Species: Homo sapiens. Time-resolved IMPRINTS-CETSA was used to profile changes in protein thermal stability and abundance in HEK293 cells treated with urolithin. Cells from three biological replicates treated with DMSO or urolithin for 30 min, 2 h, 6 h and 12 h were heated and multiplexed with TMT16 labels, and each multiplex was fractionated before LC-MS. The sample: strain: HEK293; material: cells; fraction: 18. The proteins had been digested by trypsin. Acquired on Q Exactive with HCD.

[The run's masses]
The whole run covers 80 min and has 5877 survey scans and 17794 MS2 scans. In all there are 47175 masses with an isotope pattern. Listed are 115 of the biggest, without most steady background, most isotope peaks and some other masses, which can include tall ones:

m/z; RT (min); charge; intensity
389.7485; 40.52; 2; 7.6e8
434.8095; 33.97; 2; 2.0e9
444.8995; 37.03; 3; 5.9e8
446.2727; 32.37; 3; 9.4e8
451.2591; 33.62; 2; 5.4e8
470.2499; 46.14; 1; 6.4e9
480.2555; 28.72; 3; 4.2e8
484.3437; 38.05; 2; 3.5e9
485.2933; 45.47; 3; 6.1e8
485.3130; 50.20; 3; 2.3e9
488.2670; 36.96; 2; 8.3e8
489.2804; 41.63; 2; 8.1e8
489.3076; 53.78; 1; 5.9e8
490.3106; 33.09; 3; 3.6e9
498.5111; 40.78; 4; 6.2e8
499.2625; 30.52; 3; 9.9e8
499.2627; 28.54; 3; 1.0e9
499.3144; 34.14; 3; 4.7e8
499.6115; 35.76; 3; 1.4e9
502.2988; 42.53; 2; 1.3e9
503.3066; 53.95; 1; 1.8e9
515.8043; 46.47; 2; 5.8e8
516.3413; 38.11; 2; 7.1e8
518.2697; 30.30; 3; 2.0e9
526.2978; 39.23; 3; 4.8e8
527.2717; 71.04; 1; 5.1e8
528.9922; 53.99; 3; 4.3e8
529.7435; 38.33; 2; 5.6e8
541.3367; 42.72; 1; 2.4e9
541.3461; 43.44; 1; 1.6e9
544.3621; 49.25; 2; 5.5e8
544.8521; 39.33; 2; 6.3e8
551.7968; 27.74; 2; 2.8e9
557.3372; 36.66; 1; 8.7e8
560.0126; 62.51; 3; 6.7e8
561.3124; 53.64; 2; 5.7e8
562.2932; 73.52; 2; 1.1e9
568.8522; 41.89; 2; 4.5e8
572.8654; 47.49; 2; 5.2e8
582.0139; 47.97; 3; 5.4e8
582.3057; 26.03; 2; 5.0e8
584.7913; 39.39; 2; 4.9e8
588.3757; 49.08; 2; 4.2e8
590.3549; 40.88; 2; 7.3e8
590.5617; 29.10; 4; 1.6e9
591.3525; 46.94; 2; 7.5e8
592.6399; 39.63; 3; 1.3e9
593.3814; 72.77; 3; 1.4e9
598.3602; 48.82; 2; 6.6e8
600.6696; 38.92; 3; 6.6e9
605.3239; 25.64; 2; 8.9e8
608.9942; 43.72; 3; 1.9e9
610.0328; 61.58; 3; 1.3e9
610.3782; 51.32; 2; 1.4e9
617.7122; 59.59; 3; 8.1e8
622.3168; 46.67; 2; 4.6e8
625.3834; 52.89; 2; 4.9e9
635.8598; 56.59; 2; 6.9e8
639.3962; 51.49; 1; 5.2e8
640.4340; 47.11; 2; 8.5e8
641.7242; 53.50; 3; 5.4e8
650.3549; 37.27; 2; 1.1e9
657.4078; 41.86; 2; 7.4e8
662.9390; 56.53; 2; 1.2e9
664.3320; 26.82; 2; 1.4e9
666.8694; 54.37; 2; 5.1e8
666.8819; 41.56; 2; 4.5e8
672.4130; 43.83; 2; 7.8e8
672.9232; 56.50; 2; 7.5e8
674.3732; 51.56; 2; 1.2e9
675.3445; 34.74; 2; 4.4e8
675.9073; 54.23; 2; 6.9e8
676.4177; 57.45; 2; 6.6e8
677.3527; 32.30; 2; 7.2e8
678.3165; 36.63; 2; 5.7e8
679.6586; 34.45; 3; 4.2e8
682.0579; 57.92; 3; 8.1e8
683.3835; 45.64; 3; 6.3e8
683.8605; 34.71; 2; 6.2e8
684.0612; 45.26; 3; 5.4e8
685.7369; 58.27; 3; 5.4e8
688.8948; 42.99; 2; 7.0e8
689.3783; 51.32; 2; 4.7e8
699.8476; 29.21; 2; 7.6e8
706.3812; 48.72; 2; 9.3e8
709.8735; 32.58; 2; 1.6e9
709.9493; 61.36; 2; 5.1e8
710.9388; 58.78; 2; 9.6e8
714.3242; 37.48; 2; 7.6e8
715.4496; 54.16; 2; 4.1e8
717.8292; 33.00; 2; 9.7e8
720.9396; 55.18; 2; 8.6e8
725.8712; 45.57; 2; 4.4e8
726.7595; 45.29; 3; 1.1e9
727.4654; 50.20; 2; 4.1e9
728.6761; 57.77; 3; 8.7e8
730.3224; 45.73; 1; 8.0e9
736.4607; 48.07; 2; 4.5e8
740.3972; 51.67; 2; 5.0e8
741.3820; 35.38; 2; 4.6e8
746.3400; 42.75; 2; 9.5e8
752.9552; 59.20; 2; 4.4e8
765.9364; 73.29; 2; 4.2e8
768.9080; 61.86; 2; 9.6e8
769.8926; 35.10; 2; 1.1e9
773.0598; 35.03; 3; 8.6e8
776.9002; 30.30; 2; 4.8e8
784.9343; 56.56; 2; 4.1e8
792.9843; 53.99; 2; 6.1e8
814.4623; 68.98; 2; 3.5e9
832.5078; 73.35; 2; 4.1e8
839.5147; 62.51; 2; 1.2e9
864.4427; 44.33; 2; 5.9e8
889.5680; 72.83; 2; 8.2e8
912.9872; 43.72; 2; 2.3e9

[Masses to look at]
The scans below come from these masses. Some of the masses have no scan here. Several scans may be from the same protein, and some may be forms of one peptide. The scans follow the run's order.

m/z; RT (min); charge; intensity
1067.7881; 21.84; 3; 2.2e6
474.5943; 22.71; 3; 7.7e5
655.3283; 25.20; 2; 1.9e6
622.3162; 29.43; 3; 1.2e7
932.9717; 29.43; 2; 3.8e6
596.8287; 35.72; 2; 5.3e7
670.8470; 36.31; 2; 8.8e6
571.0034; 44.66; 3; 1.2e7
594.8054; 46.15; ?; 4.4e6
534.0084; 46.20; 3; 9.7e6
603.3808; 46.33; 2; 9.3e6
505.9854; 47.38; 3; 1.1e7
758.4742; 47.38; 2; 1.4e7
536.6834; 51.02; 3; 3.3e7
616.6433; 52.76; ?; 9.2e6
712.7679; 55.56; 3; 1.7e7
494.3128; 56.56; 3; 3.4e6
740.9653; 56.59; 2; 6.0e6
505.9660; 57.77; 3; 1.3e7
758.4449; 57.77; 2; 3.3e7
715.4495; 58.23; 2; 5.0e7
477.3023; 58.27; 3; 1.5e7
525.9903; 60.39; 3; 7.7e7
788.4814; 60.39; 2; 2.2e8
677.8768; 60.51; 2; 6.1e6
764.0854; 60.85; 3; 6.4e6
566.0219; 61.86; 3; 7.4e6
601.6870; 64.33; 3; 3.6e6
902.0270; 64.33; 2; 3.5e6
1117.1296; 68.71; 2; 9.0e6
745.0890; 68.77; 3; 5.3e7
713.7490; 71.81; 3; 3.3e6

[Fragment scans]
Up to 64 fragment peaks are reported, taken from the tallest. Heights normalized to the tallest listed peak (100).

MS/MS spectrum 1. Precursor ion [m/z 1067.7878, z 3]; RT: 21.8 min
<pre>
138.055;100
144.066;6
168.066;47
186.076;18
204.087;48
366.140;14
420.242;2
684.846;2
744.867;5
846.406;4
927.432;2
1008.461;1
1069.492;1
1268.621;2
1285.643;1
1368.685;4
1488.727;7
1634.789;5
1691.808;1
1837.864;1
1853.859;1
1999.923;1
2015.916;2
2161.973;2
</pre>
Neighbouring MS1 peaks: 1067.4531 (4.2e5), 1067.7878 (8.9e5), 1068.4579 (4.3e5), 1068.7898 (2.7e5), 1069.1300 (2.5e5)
Shortlist: none found

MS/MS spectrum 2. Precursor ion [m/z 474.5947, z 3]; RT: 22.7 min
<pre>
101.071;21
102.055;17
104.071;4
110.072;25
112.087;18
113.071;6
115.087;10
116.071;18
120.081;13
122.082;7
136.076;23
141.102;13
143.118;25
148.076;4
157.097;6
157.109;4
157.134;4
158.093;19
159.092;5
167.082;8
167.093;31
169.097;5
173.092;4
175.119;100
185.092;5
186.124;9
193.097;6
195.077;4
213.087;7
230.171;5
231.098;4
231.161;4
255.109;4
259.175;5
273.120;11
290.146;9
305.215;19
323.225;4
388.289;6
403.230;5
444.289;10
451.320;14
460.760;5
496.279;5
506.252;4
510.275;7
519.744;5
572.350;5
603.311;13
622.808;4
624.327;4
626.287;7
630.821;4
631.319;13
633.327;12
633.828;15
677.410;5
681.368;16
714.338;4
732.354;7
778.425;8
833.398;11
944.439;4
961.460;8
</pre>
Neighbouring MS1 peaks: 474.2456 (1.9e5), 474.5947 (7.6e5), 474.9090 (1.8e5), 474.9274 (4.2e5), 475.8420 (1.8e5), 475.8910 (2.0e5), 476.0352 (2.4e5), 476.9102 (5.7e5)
Shortlist:
  (tmtpro)-RQTEEAIDR (very strong, 99%)
Assigned peaks:
immonium Q	101.071
immonium E	102.055
immonium R-NH3	112.087
y1-H2O	157.109
y1-NH3	158.093
y1	175.119
b1^2	231.161
y2-NH3	273.120
y2	290.146
cleaved tag	305.215
y3	403.230
b6^2	510.275
b2-NH3	572.350
y5	603.311
b8^2	624.327
y6-H2O	714.338
y6	732.354
y7	833.398
y8-NH3	944.439
y8	961.460

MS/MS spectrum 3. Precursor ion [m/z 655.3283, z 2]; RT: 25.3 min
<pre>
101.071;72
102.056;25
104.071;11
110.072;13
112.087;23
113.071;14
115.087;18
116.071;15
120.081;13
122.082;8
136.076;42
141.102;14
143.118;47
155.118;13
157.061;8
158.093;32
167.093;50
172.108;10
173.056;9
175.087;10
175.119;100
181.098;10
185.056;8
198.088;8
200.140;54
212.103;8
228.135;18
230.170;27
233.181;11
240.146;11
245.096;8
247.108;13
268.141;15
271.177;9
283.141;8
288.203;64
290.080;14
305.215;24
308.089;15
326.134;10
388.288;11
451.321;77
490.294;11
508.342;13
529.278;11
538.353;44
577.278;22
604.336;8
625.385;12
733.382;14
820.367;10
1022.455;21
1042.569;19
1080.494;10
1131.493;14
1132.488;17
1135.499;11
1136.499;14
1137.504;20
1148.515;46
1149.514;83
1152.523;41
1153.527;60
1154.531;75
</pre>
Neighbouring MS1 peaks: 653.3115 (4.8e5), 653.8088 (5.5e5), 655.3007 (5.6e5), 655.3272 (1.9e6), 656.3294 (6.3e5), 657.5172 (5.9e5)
Shortlist:
  (tmtpro)-GQGGEC(cam)EIR (very strong, 99%)
Assigned peaks:
immonium Q	101.071
immonium E	102.056
immonium R-NH3	112.087
y1-NH3	158.093
y1	175.119
y2-NH3	271.177
y2	288.203
cleaved tag	305.215
b2	490.294
y4	577.278
b4	604.336
b5	733.382
y7	820.367
b7	1022.455

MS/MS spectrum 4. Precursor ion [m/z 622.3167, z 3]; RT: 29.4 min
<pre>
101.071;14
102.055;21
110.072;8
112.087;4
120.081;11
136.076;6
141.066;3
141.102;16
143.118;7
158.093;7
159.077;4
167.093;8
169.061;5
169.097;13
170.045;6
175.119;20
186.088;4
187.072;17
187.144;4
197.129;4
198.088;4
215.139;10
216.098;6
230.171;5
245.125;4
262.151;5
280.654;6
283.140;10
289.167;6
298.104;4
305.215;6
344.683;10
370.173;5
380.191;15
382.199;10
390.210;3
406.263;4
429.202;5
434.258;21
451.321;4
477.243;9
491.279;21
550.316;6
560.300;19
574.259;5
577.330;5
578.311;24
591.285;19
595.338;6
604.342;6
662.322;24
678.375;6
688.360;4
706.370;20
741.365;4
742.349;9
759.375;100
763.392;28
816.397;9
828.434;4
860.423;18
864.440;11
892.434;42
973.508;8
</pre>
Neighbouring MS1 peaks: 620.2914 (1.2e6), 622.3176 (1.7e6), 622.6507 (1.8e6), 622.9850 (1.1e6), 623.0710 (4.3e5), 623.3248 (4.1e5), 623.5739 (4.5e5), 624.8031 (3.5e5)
Shortlist:
  (tmtpro)-EGSQGELTPANSQSR (very strong, 99%)
Assigned peaks:
immonium Q	101.071
immonium E	102.055
immonium R-NH3	112.087
internal-PA-CO	141.102
y1-NH3	158.093
internal-GE-CO	159.077
internal-GE-H2O	169.061
internal-PA	169.097
y1	175.119
internal-QG	186.088
internal-GE	187.072
internal-LT-CO	187.144
internal-LT-H2O	197.129
internal-SQ-H2O	198.088
internal-LT	215.139
internal-SQ	216.098
y2-NH3	245.125
y2	262.151
internal-PAN	283.140
cleaved tag	305.215
internal-PANS	370.173
y7^2	380.191
y3	390.210
a1	406.263
b1	434.258
y4	477.243
b2	491.279
a3	550.316
b3-H2O	560.300
y5-NH3	574.259
b3	578.311
y5	591.285
y6	662.322
a4	678.375
b4-H2O	688.360
b4	706.370
y7-H2O	741.365
y7-NH3	742.349
y7	759.375
b5	763.392
y8	860.423
a6	864.440
b6	892.434
y9	973.508

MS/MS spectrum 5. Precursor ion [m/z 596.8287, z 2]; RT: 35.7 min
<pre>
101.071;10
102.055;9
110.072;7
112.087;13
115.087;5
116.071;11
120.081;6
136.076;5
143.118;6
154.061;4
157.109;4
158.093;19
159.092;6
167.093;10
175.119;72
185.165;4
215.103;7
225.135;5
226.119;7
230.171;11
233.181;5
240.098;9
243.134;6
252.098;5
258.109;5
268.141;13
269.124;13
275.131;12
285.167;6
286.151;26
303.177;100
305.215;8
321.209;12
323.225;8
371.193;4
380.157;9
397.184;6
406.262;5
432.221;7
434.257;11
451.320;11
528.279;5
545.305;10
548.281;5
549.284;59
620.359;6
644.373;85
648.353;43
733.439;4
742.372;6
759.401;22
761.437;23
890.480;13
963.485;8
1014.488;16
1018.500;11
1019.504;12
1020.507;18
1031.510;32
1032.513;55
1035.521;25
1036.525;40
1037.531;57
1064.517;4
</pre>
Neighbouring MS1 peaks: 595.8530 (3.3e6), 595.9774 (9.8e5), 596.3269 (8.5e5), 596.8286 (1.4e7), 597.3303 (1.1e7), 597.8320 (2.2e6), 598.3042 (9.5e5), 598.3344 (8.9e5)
Shortlist:
  (tmtpro)-EDVLEQR (very strong, 99%)
Assigned peaks:
immonium Q	101.071
immonium E	102.055
immonium R-NH3	112.087
y1-H2O	157.109
y1-NH3	158.093
y1	175.119
internal-DV	215.103
internal-EQ-H2O	240.098
internal-LE	243.134
internal-EQ	258.109
y2-H2O	285.167
y2-NH3	286.151
y2	303.177
cleaved tag	305.215
internal-LEQ	371.193
a1	406.262
y3	432.221
b1	434.257
y4-NH3	528.279
y4	545.305
b2	549.284
a3	620.359
y5	644.373
b3	648.353
a4	733.439
y6-NH3	742.372
y6	759.401
b4	761.437
b5	890.480

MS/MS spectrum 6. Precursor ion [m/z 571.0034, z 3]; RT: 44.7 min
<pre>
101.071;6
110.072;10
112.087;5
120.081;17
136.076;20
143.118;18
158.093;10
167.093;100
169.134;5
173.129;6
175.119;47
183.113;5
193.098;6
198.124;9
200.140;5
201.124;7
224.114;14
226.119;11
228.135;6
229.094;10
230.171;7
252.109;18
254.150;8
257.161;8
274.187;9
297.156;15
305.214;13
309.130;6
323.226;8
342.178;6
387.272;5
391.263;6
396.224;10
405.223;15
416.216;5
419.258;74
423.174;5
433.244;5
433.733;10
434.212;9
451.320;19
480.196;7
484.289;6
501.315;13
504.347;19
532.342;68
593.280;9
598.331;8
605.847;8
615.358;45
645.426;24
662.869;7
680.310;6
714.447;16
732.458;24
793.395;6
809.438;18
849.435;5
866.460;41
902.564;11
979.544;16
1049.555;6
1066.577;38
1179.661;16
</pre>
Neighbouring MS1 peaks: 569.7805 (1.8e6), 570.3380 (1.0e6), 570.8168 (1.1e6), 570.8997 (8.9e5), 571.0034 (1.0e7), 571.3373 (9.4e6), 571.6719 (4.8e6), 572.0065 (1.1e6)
Shortlist:
  (tmtpro)-NLLSLGH(cam)NNIVR (strong, 90%)
Assigned peaks:
immonium H	110.072
immonium R-NH3	112.087
y1-NH3	158.093
internal-LS-CO	173.129
y1	175.119
internal-LS-H2O	183.113
internal-NI-CO	200.140
internal-LS	201.124
internal-GH(cam)-CO	224.114
internal-NI	228.135
internal-NN	229.094
internal-GH(cam)	252.109
y2-NH3	257.161
y2	274.187
cleaved tag	305.214
internal-H(cam)N	309.130
internal-NNI	342.178
y3	387.272
a1	391.263
y6^2	405.223
b1	419.258
internal-H(cam)NN	423.174
y7^2	433.733
internal-GH(cam)NN	480.196
y4-NH3	484.289
y4	501.315
a2	504.347
b2	532.342
y5-NH3	598.331
b8^2	605.847
y5	615.358
b3	645.426
b9^2	662.869
b4-H2O	714.447
b4	732.458
y6	809.438
y7-NH3	849.435
y7	866.460
b6	902.564
y8	979.544
y9-NH3	1049.555
y9	1066.577
y10	1179.661

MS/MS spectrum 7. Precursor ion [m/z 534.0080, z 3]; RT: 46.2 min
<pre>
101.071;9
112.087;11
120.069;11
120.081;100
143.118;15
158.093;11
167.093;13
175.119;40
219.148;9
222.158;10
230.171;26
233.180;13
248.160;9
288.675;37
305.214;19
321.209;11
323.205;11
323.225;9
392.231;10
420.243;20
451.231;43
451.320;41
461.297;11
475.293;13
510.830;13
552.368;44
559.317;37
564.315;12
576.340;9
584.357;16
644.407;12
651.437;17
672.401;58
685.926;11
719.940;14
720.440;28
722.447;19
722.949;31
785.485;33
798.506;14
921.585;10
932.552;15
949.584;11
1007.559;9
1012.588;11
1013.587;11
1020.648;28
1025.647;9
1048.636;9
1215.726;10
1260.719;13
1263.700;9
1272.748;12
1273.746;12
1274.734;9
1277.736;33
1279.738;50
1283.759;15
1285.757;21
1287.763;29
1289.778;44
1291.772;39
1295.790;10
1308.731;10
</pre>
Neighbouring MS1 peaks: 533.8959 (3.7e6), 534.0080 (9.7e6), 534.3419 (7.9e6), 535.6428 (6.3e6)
Shortlist:
  (tmtpro)-DRIIFVTK(tmtpro) (very strong, 99%)
Assigned peaks:
immonium R-NH3	112.087
immonium F	120.081
b2^2	288.675
cleaved tag	305.214
b1	420.243
y1	451.320
b5^2	475.293
y2	552.368
b2-NH3	559.317
b2	576.340
y3	651.437
b3-NH3	672.401
b4-NH3	785.485
y4	798.506
a5	921.585
b5-NH3	932.552
b5	949.584

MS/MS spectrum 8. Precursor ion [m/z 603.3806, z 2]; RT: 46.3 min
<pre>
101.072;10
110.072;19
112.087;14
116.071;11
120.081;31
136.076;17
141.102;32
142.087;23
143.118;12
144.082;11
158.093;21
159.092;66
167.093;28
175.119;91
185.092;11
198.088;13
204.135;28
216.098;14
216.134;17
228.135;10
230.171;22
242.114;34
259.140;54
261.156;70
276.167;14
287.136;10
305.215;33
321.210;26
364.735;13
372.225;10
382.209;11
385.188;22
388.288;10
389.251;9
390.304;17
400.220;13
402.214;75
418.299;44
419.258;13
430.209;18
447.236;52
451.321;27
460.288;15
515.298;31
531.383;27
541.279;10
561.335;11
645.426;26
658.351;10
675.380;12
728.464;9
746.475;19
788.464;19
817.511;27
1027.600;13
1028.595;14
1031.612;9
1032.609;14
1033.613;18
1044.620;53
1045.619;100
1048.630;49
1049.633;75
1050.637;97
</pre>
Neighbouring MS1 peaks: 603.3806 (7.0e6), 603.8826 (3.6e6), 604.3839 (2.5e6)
Shortlist:
  (tmtpro)-LLNTAITR (very strong, 99%)
Assigned peaks:
immonium R-NH3	112.087
y1-NH3	158.093
y1	175.119
y2-NH3	259.140
y2	276.167
internal-NTA	287.136
cleaved tag	305.215
y3-NH3	372.225
y3	389.251
a1	390.304
internal-LNTA	400.220
b1	418.299
y4	460.288
b2	531.383
y5	561.335
b3	645.426
y6-NH3	658.351
y6	675.380
b4-H2O	728.464
b4	746.475
y7	788.464
b5	817.511

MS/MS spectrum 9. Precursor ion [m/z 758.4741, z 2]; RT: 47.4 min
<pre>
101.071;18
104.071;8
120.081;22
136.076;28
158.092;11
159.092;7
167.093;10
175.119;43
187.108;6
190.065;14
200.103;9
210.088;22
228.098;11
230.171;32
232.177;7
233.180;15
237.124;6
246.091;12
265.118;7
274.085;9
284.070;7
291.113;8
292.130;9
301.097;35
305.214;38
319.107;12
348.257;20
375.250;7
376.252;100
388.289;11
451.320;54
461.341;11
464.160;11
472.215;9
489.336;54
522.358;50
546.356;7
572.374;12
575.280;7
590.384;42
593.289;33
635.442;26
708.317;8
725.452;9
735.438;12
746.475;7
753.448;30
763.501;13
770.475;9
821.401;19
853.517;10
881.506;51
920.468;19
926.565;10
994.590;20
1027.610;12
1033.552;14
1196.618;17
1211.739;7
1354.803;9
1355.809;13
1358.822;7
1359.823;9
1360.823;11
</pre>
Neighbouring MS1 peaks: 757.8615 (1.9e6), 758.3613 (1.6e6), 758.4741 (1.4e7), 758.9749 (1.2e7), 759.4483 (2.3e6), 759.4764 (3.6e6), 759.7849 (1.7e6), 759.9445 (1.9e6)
Shortlist:
  (tmtpro)-AITYQIAK(tmtpro) (very strong, 99%)
Assigned peaks:
immonium Q	101.071
immonium Y	136.076
internal-TY-CO	237.124
internal-TY	265.118
internal-YQ	292.130
cleaved tag	305.214
a1	348.257
b1	376.252
y1	451.320
a2	461.341
b2	489.336
y2	522.358
b3-H2O	572.374
b3	590.384
y3	635.442
a4	725.452
b4-H2O	735.438
y4-NH3	746.475
b4	753.448
y4	763.501
a5	853.517
b5	881.506
y5	926.565
b6	994.590
y6	1027.610

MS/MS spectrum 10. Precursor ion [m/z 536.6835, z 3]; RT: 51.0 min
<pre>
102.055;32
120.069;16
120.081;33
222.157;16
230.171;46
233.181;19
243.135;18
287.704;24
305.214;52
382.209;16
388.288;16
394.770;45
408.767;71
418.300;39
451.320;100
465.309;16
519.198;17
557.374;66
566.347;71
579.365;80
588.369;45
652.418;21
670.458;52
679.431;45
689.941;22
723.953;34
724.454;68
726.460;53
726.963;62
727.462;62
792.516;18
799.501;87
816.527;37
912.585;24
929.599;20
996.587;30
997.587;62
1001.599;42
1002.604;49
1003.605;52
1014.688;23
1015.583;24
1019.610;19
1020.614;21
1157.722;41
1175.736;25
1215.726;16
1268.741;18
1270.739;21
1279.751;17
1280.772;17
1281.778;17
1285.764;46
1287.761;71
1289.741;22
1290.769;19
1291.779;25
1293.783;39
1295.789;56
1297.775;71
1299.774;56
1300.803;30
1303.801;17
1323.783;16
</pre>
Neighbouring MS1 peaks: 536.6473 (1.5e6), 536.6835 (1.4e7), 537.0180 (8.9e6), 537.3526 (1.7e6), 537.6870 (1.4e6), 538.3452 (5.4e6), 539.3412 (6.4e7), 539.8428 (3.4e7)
Shortlist:
  (tmtpro)-LRLEIIDK(tmtpro) (very strong, 99%)
Assigned peaks:
immonium E	102.055
b2^2	287.704
cleaved tag	305.214
b4^2	408.767
b1	418.300
y1	451.320
b5^2	465.309
b2-NH3	557.374
y2	566.347
b7^2	579.365
b3-NH3	670.458
y3	679.431
y4	792.516
b4-NH3	799.501
b4	816.527
b5-NH3	912.585
b7	1157.722

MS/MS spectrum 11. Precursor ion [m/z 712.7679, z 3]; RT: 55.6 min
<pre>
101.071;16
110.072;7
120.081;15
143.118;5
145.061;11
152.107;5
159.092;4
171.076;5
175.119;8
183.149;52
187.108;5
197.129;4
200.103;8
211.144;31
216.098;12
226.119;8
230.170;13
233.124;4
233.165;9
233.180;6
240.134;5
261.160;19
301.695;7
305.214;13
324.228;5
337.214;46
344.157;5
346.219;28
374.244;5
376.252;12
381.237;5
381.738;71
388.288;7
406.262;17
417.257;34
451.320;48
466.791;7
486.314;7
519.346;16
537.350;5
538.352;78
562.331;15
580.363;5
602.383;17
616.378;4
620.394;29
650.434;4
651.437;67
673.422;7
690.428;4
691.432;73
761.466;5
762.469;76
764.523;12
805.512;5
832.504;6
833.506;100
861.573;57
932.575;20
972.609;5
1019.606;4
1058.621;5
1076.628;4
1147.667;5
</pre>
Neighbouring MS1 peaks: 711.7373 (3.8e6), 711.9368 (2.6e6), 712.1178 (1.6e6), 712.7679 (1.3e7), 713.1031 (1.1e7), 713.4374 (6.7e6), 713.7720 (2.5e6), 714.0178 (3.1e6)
Shortlist:
  (tmtpro)-TLTAAAVSGAQPILSK(tmtpro) (very strong, 99%)
Assigned peaks:
immonium Q	101.071
internal-SG	145.061
internal-PI-CO	183.149
internal-VS	187.108
internal-AQ	200.103
internal-PI	211.144
internal-SGA	216.098
internal-QP	226.119
cleaved tag	305.214
internal-PIL	324.228
internal-SGAQ	344.157
b1	406.262
y1	451.320
y6-H2O^2	486.314
b2	519.346
y2	538.352
b3-H2O	602.383
b3	620.394
y3	651.437
b4-H2O	673.422
b4	691.432
b5	762.469
y4	764.523
a6	805.512
b6	833.506
y5	861.573
b7	932.575
y6-NH3	972.609
b8	1019.606
b9-H2O	1058.621
b9	1076.628
b10	1147.667

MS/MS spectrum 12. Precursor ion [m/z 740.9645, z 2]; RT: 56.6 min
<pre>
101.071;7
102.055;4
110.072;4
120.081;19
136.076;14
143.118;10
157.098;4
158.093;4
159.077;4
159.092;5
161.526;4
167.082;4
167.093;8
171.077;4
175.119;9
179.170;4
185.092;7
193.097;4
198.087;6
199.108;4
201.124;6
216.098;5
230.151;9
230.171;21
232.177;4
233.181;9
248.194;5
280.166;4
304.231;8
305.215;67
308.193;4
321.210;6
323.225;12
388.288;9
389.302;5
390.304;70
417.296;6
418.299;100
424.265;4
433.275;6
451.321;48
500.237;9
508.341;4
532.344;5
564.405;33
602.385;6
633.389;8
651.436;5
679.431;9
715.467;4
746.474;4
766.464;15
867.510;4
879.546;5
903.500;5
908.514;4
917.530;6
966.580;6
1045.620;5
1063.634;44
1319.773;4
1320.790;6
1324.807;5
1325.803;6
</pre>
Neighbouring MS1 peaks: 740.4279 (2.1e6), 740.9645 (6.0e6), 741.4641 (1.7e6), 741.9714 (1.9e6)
Shortlist:
  (tmtpro)-IPSISDLK(tmtpro) (very strong, 99%)
Assigned peaks:
internal-PS-CO	157.098
internal-PS-H2O	167.082
internal-PS	185.092
internal-SI	201.124
cleaved tag	305.215
a1	390.304
b1	418.299
y1	451.321
internal-PSISD	500.237
y2	564.405
b3	602.385
y3	679.431
b4	715.467
y4	766.464
y5	879.546
b6	917.530
y6	966.580
y7-H2O	1045.620
y7	1063.634

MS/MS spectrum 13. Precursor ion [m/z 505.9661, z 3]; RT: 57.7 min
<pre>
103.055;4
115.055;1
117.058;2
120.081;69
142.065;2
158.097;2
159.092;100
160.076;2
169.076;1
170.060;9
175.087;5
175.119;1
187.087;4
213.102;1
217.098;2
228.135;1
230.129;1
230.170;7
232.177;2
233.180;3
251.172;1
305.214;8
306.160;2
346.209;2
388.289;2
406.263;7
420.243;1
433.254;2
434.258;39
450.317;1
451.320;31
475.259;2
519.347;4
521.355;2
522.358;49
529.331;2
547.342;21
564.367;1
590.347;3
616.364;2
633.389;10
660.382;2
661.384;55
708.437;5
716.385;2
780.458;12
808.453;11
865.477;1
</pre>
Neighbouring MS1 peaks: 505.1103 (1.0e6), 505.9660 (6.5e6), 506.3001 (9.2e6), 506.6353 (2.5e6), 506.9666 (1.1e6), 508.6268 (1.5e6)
Shortlist:
  (tmtpro)-ELNFWAK(tmtpro) (very strong, 98%)
Assigned peaks:
immonium F	120.081
immonium W	159.092
internal-LN	228.135
cleaved tag	305.214
y3-NH3^2	346.209
a1	406.263
b1	434.258
y1	451.320
a2	519.347
y2	522.358
b2-H2O	529.331
b2	547.342
a3	633.389
b3	661.384
y3	708.437
a4	780.458
b4	808.453

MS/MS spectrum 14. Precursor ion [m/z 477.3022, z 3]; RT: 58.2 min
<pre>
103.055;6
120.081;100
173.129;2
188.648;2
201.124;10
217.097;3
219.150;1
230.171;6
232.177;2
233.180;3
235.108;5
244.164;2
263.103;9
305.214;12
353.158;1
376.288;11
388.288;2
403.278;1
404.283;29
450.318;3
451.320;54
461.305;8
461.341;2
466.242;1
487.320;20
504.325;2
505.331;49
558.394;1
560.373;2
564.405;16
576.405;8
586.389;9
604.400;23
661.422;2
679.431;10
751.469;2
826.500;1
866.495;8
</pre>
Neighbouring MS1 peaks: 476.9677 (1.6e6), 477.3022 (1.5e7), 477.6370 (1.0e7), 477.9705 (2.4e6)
Shortlist:
  (tmtpro)-VTVFDLK(tmtpro) (very strong, 99%)
Assigned peaks:
immonium F	120.081
internal-TV-CO	173.129
internal-TV	201.124
internal-FD-CO	235.108
internal-FD	263.103
cleaved tag	305.214
a1	376.288
b1	404.283
y1	451.320
b2-H2O	487.320
b2	505.331
y2	564.405
a3	576.405
b3-H2O	586.389
b3	604.400
y3-H2O	661.422
y3	679.431
b4	751.469
y4	826.500
b5	866.495

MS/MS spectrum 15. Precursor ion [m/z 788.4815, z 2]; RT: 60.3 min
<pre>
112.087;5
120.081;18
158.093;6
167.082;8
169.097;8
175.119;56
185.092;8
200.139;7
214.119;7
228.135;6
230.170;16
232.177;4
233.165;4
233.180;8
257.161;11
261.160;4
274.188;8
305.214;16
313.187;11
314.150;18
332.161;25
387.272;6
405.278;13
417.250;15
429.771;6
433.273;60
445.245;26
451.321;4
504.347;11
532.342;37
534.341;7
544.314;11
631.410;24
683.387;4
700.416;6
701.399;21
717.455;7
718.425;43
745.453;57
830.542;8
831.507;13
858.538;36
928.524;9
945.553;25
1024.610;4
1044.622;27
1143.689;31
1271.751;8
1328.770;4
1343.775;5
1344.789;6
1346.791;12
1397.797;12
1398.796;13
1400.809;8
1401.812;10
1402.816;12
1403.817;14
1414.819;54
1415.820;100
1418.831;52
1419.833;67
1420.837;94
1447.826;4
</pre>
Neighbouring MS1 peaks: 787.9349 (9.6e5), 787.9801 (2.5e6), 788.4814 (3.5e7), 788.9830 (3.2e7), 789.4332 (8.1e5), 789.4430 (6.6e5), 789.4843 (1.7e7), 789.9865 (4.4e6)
Shortlist:
  (tmtpro)-QVVNIPSFIVR (very strong, 99%)
Assigned peaks:
immonium R-NH3	112.087
immonium F	120.081
y1-NH3	158.093
internal-PS-H2O	167.082
y1	175.119
internal-PS	185.092
internal-NI-CO	200.139
internal-VN	214.119
internal-NI	228.135
internal-FI-CO	233.165
y2-NH3	257.161
internal-FI	261.160
y2	274.188
cleaved tag	305.214
internal-VVN	313.187
internal-PSF-H2O	314.150
internal-PSF	332.161
y3	387.272
a1	405.278
b1	433.273
internal-IPSF	445.245
a2	504.347
b2	532.342
y4	534.341
internal-PSFIV	544.314
b3	631.410
y6-H2O	700.416
y6-NH3	701.399
a4	717.455
y6	718.425
b4	745.453
a5	830.542
y7	831.507
b5	858.538
y8-NH3	928.524
y8	945.553
b7-H2O	1024.610
y9	1044.622
y10	1143.689

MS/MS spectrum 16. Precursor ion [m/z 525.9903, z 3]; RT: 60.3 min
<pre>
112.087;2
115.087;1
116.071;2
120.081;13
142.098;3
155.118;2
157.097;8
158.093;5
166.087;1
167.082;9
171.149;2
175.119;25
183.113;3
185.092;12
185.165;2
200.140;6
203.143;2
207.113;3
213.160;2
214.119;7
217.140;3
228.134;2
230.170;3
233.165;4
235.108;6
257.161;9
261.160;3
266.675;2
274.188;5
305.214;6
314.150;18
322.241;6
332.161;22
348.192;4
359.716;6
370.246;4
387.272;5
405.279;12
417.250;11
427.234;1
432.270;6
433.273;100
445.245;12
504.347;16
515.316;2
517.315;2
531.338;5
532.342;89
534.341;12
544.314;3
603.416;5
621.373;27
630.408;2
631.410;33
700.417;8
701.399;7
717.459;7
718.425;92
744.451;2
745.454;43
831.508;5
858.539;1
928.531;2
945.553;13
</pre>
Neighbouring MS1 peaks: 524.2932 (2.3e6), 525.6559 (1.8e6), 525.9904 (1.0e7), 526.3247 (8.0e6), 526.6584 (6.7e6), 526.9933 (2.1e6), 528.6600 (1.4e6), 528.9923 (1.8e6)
Same neutral mass as scan 15, in a different charge state and at about the same time. Recurring here: that scan's b5, y1, y2, y3, y4, y6, y7 and y8.
Shortlist:
  (tmtpro)-QVVNIPSFIVR (very strong, 99%)
Assigned peaks:
immonium R-NH3	112.087
immonium F	120.081
internal-PS-CO	157.097
y1-NH3	158.093
internal-PS-H2O	167.082
y1	175.119
internal-PS	185.092
internal-IV-CO	185.165
internal-NI-CO	200.140
internal-SF-CO	207.113
internal-IV	213.160
internal-VN	214.119
internal-NI	228.134
internal-FI-CO	233.165
internal-SF	235.108
y2-NH3	257.161
internal-FI	261.160
y2	274.188
cleaved tag	305.214
internal-PSF-H2O	314.150
internal-PSF	332.161
internal-SFI	348.192
y6^2	359.716
y3-NH3	370.246
y3	387.272
a1	405.279
b1	433.273
internal-IPSF	445.245
a2	504.347
b2-NH3	515.316
y4-NH3	517.315
b2	532.342
y4	534.341
internal-PSFIV	544.314
a3	603.416
y5	621.373
b3	631.410
y6-H2O	700.417
y6-NH3	701.399
a4	717.459
y6	718.425
b4	745.454
y7	831.508
b5	858.539
y8-NH3	928.531
y8	945.553

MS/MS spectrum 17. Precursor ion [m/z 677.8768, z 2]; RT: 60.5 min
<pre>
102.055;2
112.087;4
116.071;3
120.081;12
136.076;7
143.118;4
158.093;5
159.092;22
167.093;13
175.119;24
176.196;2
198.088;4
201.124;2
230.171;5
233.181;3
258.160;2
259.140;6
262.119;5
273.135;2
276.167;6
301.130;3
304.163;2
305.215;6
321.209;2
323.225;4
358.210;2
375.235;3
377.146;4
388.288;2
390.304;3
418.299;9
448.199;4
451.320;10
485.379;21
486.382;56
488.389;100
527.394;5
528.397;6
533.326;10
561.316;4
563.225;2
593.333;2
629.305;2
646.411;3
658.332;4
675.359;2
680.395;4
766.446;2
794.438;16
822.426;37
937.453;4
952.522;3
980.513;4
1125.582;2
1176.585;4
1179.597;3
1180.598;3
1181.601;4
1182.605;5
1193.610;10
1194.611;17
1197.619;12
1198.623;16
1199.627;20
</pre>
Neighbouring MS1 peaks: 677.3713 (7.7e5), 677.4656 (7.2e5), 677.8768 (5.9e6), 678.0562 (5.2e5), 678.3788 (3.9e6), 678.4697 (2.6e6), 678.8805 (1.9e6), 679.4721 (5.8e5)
Shortlist:
  (tmtpro)-LDFNWVTR (very strong, 99%)
Assigned peaks:
immonium R-NH3	112.087
immonium F	120.081
y1-NH3	158.093
immonium W	159.092
y1	175.119
y2-NH3	259.140
y2	276.167
cleaved tag	305.215
y3-NH3	358.210
y3	375.235
internal-DFN	377.146
a1	390.304
b1	418.299
internal-FNW	448.199
b2	533.326
y4	561.316
internal-DFNW	563.225
y5-NH3	658.332
y5	675.359
b3	680.395
a4	766.446
b4	794.438
y6	822.426
y7	937.453
a5	952.522
b5	980.513

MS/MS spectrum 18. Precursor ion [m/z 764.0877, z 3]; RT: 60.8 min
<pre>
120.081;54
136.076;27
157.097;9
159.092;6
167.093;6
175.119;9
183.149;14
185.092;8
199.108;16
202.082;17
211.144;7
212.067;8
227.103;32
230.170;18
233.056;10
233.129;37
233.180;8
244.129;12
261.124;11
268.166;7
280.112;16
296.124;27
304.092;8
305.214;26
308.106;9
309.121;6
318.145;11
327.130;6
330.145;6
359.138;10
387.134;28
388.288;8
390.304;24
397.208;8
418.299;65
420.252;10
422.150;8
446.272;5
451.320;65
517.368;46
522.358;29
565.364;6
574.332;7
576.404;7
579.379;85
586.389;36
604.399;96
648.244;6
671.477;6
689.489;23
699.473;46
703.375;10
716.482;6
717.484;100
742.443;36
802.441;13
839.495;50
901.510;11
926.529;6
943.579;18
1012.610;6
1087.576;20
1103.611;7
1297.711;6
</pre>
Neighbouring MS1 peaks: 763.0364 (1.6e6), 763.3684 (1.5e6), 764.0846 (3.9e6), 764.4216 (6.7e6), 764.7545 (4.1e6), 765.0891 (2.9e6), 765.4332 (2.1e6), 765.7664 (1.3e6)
Shortlist:
  (tmtpro)-IVSLPEC(cam)FNSPYGAK(tmtpro) (very strong, 99%)
Assigned peaks:
immonium F	120.081
immonium Y	136.076
internal-SP-CO	157.097
internal-LP-CO	183.149
internal-SP	185.092
internal-PE-CO	199.108
internal-NS	202.082
internal-LP	211.144
internal-PE	227.103
internal-PY-CO	233.129
internal-PY	261.124
internal-C(cam)F-CO	280.112
cleaved tag	305.214
internal-C(cam)F	308.106
internal-PYG	318.145
internal-PEC(cam)	387.134
a1	390.304
b1	418.299
y5^2	420.252
internal-C(cam)FN	422.150
y1	451.320
b2	517.368
y2	522.358
a3	576.404
y3	579.379
b3-H2O	586.389
b3	604.399
internal-PEC(cam)FN	648.244
a4	689.489
b4-H2O	699.473
b4	717.484
y4	742.443
y5	839.495
y6	926.529
b6	943.579
b7	1103.611

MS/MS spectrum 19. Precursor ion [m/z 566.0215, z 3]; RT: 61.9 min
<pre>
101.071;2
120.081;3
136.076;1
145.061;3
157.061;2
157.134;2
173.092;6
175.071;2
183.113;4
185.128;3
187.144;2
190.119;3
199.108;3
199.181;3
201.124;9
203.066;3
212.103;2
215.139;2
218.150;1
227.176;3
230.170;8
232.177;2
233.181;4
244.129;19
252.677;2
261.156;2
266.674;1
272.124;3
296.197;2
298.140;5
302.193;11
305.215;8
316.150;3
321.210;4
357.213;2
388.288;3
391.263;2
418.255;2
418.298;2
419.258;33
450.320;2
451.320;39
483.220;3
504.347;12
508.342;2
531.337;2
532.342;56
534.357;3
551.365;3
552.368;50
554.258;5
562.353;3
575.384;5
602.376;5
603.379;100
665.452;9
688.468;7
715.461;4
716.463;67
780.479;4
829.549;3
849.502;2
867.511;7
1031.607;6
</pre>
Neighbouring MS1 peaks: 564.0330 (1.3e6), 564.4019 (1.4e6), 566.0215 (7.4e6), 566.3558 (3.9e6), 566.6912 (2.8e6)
Shortlist:
  (tmtpro)-NIALLSDLTK(tmtpro) (very strong, 99%)
Assigned peaks:
internal-IA-CO	157.134
internal-SD-CO	175.071
internal-LS-H2O	183.113
internal-IA	185.128
internal-LT-CO	187.144
internal-LL-CO	199.181
internal-LS	201.124
internal-SD	203.066
internal-LT	215.139
internal-LL	227.176
internal-LSD-H2O	298.140
cleaved tag	305.215
internal-LSD	316.150
a1	391.263
b1	419.258
y1	451.320
a2	504.347
b2	532.342
y2-H2O	534.357
y2	552.368
a3	575.384
b3	603.379
y3	665.452
a4	688.468
b4	716.463
y4	780.479
b5	829.549
y5-H2O	849.502
y5	867.511
b7	1031.607

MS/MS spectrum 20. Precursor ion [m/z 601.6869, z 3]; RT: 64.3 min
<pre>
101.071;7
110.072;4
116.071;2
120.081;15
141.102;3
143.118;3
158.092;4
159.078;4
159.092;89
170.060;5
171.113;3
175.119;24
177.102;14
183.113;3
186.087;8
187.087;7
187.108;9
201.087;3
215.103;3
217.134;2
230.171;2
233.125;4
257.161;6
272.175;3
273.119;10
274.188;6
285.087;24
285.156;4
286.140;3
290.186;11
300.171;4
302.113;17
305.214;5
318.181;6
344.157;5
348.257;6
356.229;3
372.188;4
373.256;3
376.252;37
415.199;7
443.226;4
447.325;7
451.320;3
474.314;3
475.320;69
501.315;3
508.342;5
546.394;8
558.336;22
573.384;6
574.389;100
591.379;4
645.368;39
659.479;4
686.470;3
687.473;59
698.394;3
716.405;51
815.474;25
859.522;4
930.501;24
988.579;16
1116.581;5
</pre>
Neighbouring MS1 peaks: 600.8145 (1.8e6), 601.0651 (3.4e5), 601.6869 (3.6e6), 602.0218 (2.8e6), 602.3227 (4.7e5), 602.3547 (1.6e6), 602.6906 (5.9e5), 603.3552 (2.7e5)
Shortlist:
  (tmtpro)-AVVLWDVASGQVVR (very strong, 99%)
Assigned peaks:
immonium Q	101.071
internal-VA-CO	143.118
y1-NH3	158.092
internal-AS	159.078
immonium W	159.092
internal-VA	171.113
y1	175.119
internal-GQ	186.087
internal-DV-CO	187.108
internal-DV	215.103
y2-NH3	257.161
internal-LW-CO	272.175
internal-SGQ	273.119
y2	274.188
internal-GQV	285.156
internal-DVA	286.140
internal-LW	300.171
internal-WD	302.113
cleaved tag	305.214
internal-ASGQ	344.157
a1	348.257
y3-NH3	356.229
internal-SGQV	372.188
y3	373.256
b1	376.252
internal-LWD	415.199
a2	447.325
b2	475.320
y4	501.315
a3	546.394
y5	558.336
b3	574.389
y6	645.368
a4	659.479
b4	687.473
y7-H2O	698.394
y7	716.405
y8	815.474
y9	930.501
b6	988.579
y10	1116.581

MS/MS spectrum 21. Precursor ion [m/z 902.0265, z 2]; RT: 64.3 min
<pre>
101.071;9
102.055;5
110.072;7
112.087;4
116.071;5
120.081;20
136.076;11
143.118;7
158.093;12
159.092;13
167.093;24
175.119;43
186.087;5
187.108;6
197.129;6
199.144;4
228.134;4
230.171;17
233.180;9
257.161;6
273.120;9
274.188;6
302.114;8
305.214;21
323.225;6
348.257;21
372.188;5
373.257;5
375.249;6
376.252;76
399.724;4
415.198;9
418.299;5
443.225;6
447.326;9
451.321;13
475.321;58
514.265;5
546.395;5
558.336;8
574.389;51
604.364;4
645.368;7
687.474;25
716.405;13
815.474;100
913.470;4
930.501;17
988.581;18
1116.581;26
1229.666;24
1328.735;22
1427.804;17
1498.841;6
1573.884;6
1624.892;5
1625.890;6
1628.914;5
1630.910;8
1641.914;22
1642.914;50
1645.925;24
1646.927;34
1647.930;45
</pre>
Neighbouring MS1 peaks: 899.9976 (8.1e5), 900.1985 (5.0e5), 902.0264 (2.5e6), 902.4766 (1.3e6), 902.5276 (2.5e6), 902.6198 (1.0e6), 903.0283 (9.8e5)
Same neutral mass as scan 20, at another charge and at about the same time. Recurring here: scan 20's y2, y3, y5, y6, y7, y8, y9 and y10.
Shortlist:
  (tmtpro)-AVVLWDVASGQVVR (very strong, 99%)
Assigned peaks:
immonium Q	101.071
immonium R-NH3	112.087
y1-NH3	158.093
immonium W	159.092
y1	175.119
internal-GQ	186.087
internal-VV	199.144
internal-QV	228.134
y2-NH3	257.161
internal-SGQ	273.120
y2	274.188
internal-WD	302.114
cleaved tag	305.214
a1	348.257
internal-SGQV	372.188
y3	373.257
b1	376.252
y8-NH3^2	399.724
internal-LWD	415.198
a2	447.326
b2	475.321
internal-VLWD	514.265
a3	546.395
y5	558.336
b3	574.389
y6	645.368
b4	687.474
y7	716.405
y8	815.474
y9-NH3	913.470
y9	930.501
b6	988.581
y10	1116.581
y11	1229.666
y12	1328.735
y13	1427.804

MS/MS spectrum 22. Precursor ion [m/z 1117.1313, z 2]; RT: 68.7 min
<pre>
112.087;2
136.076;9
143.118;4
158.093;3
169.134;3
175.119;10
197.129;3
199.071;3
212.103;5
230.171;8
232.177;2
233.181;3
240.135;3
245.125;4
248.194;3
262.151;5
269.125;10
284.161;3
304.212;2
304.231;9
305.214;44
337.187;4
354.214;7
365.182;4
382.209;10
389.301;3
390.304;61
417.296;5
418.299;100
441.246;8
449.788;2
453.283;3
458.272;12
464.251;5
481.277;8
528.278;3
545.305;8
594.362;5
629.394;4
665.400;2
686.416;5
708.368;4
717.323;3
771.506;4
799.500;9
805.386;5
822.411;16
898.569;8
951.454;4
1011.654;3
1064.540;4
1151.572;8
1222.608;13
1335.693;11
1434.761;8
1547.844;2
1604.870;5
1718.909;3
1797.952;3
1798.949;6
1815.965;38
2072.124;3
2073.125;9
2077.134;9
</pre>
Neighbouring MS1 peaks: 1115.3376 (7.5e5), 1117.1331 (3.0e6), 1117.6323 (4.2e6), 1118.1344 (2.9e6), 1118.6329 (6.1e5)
Shortlist:
  (tmtpro)-LPNGLVIASLENYSPVSR (very strong, 99%)
Assigned peaks:
immonium R-NH3	112.087
immonium Y	136.076
y1-NH3	158.093
internal-PV-CO	169.134
y1	175.119
internal-PV	197.129
internal-PN	212.103
y2-NH3	245.125
y2	262.151
internal-PNG	269.125
internal-SPV	284.161
cleaved tag	305.214
internal-PNGL	382.209
a1	390.304
b1	418.299
y4-NH3	441.246
y4	458.272
internal-PNGLV	481.277
y5-NH3	528.278
y5	545.305
internal-PNGLVI	594.362
b3	629.394
b4	686.416
y6	708.368
a5	771.506
b5	799.500
y7-NH3	805.386
y7	822.411
b6	898.569
y8	951.454
b7	1011.654
y9	1064.540
y10	1151.572
y11	1222.608
y12	1335.693
y13	1434.761
y14	1547.844
y15	1604.870
y16	1718.909
y17-H2O	1797.952
y17-NH3	1798.949
y17	1815.965

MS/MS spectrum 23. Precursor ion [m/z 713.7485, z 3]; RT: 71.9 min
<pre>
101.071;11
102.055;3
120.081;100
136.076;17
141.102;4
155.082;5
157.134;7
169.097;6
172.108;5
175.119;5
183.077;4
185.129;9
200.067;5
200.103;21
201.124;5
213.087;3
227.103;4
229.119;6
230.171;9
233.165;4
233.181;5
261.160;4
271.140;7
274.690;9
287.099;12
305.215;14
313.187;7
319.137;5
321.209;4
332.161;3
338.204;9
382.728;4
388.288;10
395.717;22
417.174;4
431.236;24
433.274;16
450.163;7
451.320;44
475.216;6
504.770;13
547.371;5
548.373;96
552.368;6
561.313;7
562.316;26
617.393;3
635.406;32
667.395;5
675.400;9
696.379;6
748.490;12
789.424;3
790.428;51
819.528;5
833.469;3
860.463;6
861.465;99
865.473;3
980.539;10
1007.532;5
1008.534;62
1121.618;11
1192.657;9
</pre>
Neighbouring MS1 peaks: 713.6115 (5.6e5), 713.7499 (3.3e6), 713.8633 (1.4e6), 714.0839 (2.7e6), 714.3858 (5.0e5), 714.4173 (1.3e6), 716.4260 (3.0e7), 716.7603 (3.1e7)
Shortlist:
  (tmtpro)-QELDAFLAQALSPK(tmtpro) (very strong, 99%)
Assigned peaks:
immonium Q	101.071
immonium E	102.055
immonium F	120.081
internal-LA-CO	157.134
internal-AQ-CO	172.108
internal-LA	185.129
internal-AQ	200.103
internal-LS	201.124
internal-LD	229.119
internal-FL-CO	233.165
internal-FL	261.160
internal-AQA	271.140
y2^2	274.690
cleaved tag	305.215
internal-LAQ	313.187
b1	433.274
y1	451.320
y2	548.373
b2	562.316
y3-H2O	617.393
y3	635.406
b3	675.400
y4	748.490
b4	790.428
y5	819.528
a5	833.469
b5	861.465
a6	980.539
b6	1008.534
b7	1121.618
b8	1192.657

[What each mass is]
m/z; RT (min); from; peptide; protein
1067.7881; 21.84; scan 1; unknown; -
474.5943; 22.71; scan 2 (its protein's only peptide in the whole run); (tmtpro)-RQTEEAIDR; DSE (rests on one peptide)
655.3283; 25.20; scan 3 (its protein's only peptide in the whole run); (tmtpro)-GQGGEC(cam)EIR; KIFC1 (rests on one peptide)
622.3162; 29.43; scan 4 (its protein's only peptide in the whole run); (tmtpro)-EGSQGELTPANSQSR; GPS1 (rests on one peptide)
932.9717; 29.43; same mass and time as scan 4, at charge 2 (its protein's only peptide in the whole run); (tmtpro)-EGSQGELTPANSQSR; GPS1 (rests on one peptide)
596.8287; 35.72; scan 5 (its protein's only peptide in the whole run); (tmtpro)-EDVLEQR; RRP9 (rests on one peptide)
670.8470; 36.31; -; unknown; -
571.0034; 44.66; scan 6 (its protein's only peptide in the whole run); (tmtpro)-NLLSLGH(cam)NNIVR; CSTF1 (rests on one peptide)
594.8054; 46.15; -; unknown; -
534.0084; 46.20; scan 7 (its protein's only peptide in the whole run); (tmtpro)-DRIIFVTK(tmtpro); CHCHD4 (rests on one peptide)
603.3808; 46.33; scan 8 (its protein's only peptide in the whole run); (tmtpro)-LLNTAITR; HELZ (rests on one peptide)
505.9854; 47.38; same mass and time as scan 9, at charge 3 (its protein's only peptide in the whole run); (tmtpro)-AITYQIAK(tmtpro); UTP3 (rests on one peptide)
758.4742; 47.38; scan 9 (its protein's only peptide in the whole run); (tmtpro)-AITYQIAK(tmtpro); UTP3 (rests on one peptide)
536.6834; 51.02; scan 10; (tmtpro)-LRLEIIDK(tmtpro); CLPB
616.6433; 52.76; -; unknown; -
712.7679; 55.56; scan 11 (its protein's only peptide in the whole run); (tmtpro)-TLTAAAVSGAQPILSK(tmtpro); PLIN3 (rests on one peptide)
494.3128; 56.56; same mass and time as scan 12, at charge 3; (tmtpro)-IPSISDLK(tmtpro); GFM1
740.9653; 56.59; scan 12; (tmtpro)-IPSISDLK(tmtpro); GFM1
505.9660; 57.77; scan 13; (tmtpro)-ELNFWAK(tmtpro); CLPB
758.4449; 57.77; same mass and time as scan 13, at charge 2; (tmtpro)-ELNFWAK(tmtpro); CLPB
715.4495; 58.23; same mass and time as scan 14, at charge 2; (tmtpro)-VTVFDLK(tmtpro); PWP2
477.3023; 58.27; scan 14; (tmtpro)-VTVFDLK(tmtpro); PWP2
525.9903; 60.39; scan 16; (tmtpro)-QVVNIPSFIVR; RPS9
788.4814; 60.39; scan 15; (tmtpro)-QVVNIPSFIVR; RPS9
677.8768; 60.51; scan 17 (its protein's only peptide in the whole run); (tmtpro)-LDFNWVTR; PPFIBP1 (rests on one peptide)
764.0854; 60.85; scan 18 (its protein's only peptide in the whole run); (tmtpro)-IVSLPEC(cam)FNSPYGAK(tmtpro); NIT2 (rests on one peptide)
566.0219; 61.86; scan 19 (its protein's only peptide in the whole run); (tmtpro)-NIALLSDLTK(tmtpro); PRDX3 (rests on one peptide)
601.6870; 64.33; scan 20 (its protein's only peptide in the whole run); (tmtpro)-AVVLWDVASGQVVR; WDR83 (rests on one peptide)
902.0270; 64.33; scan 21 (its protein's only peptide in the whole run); (tmtpro)-AVVLWDVASGQVVR; WDR83 (rests on one peptide)
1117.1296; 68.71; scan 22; (tmtpro)-LPNGLVIASLENYSPVSR; UQCRC2
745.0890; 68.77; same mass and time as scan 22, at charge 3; (tmtpro)-LPNGLVIASLENYSPVSR; UQCRC2
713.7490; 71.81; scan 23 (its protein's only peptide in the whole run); (tmtpro)-QELDAFLAQALSPK(tmtpro); FAM120A (rests on one peptide)

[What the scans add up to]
- Scans 10 and 13: 2 peptides of Mitochondrial disaggregase (CLPB, Q9H078). These scans cover residues 583-589 and 678-685 of its 707 residues.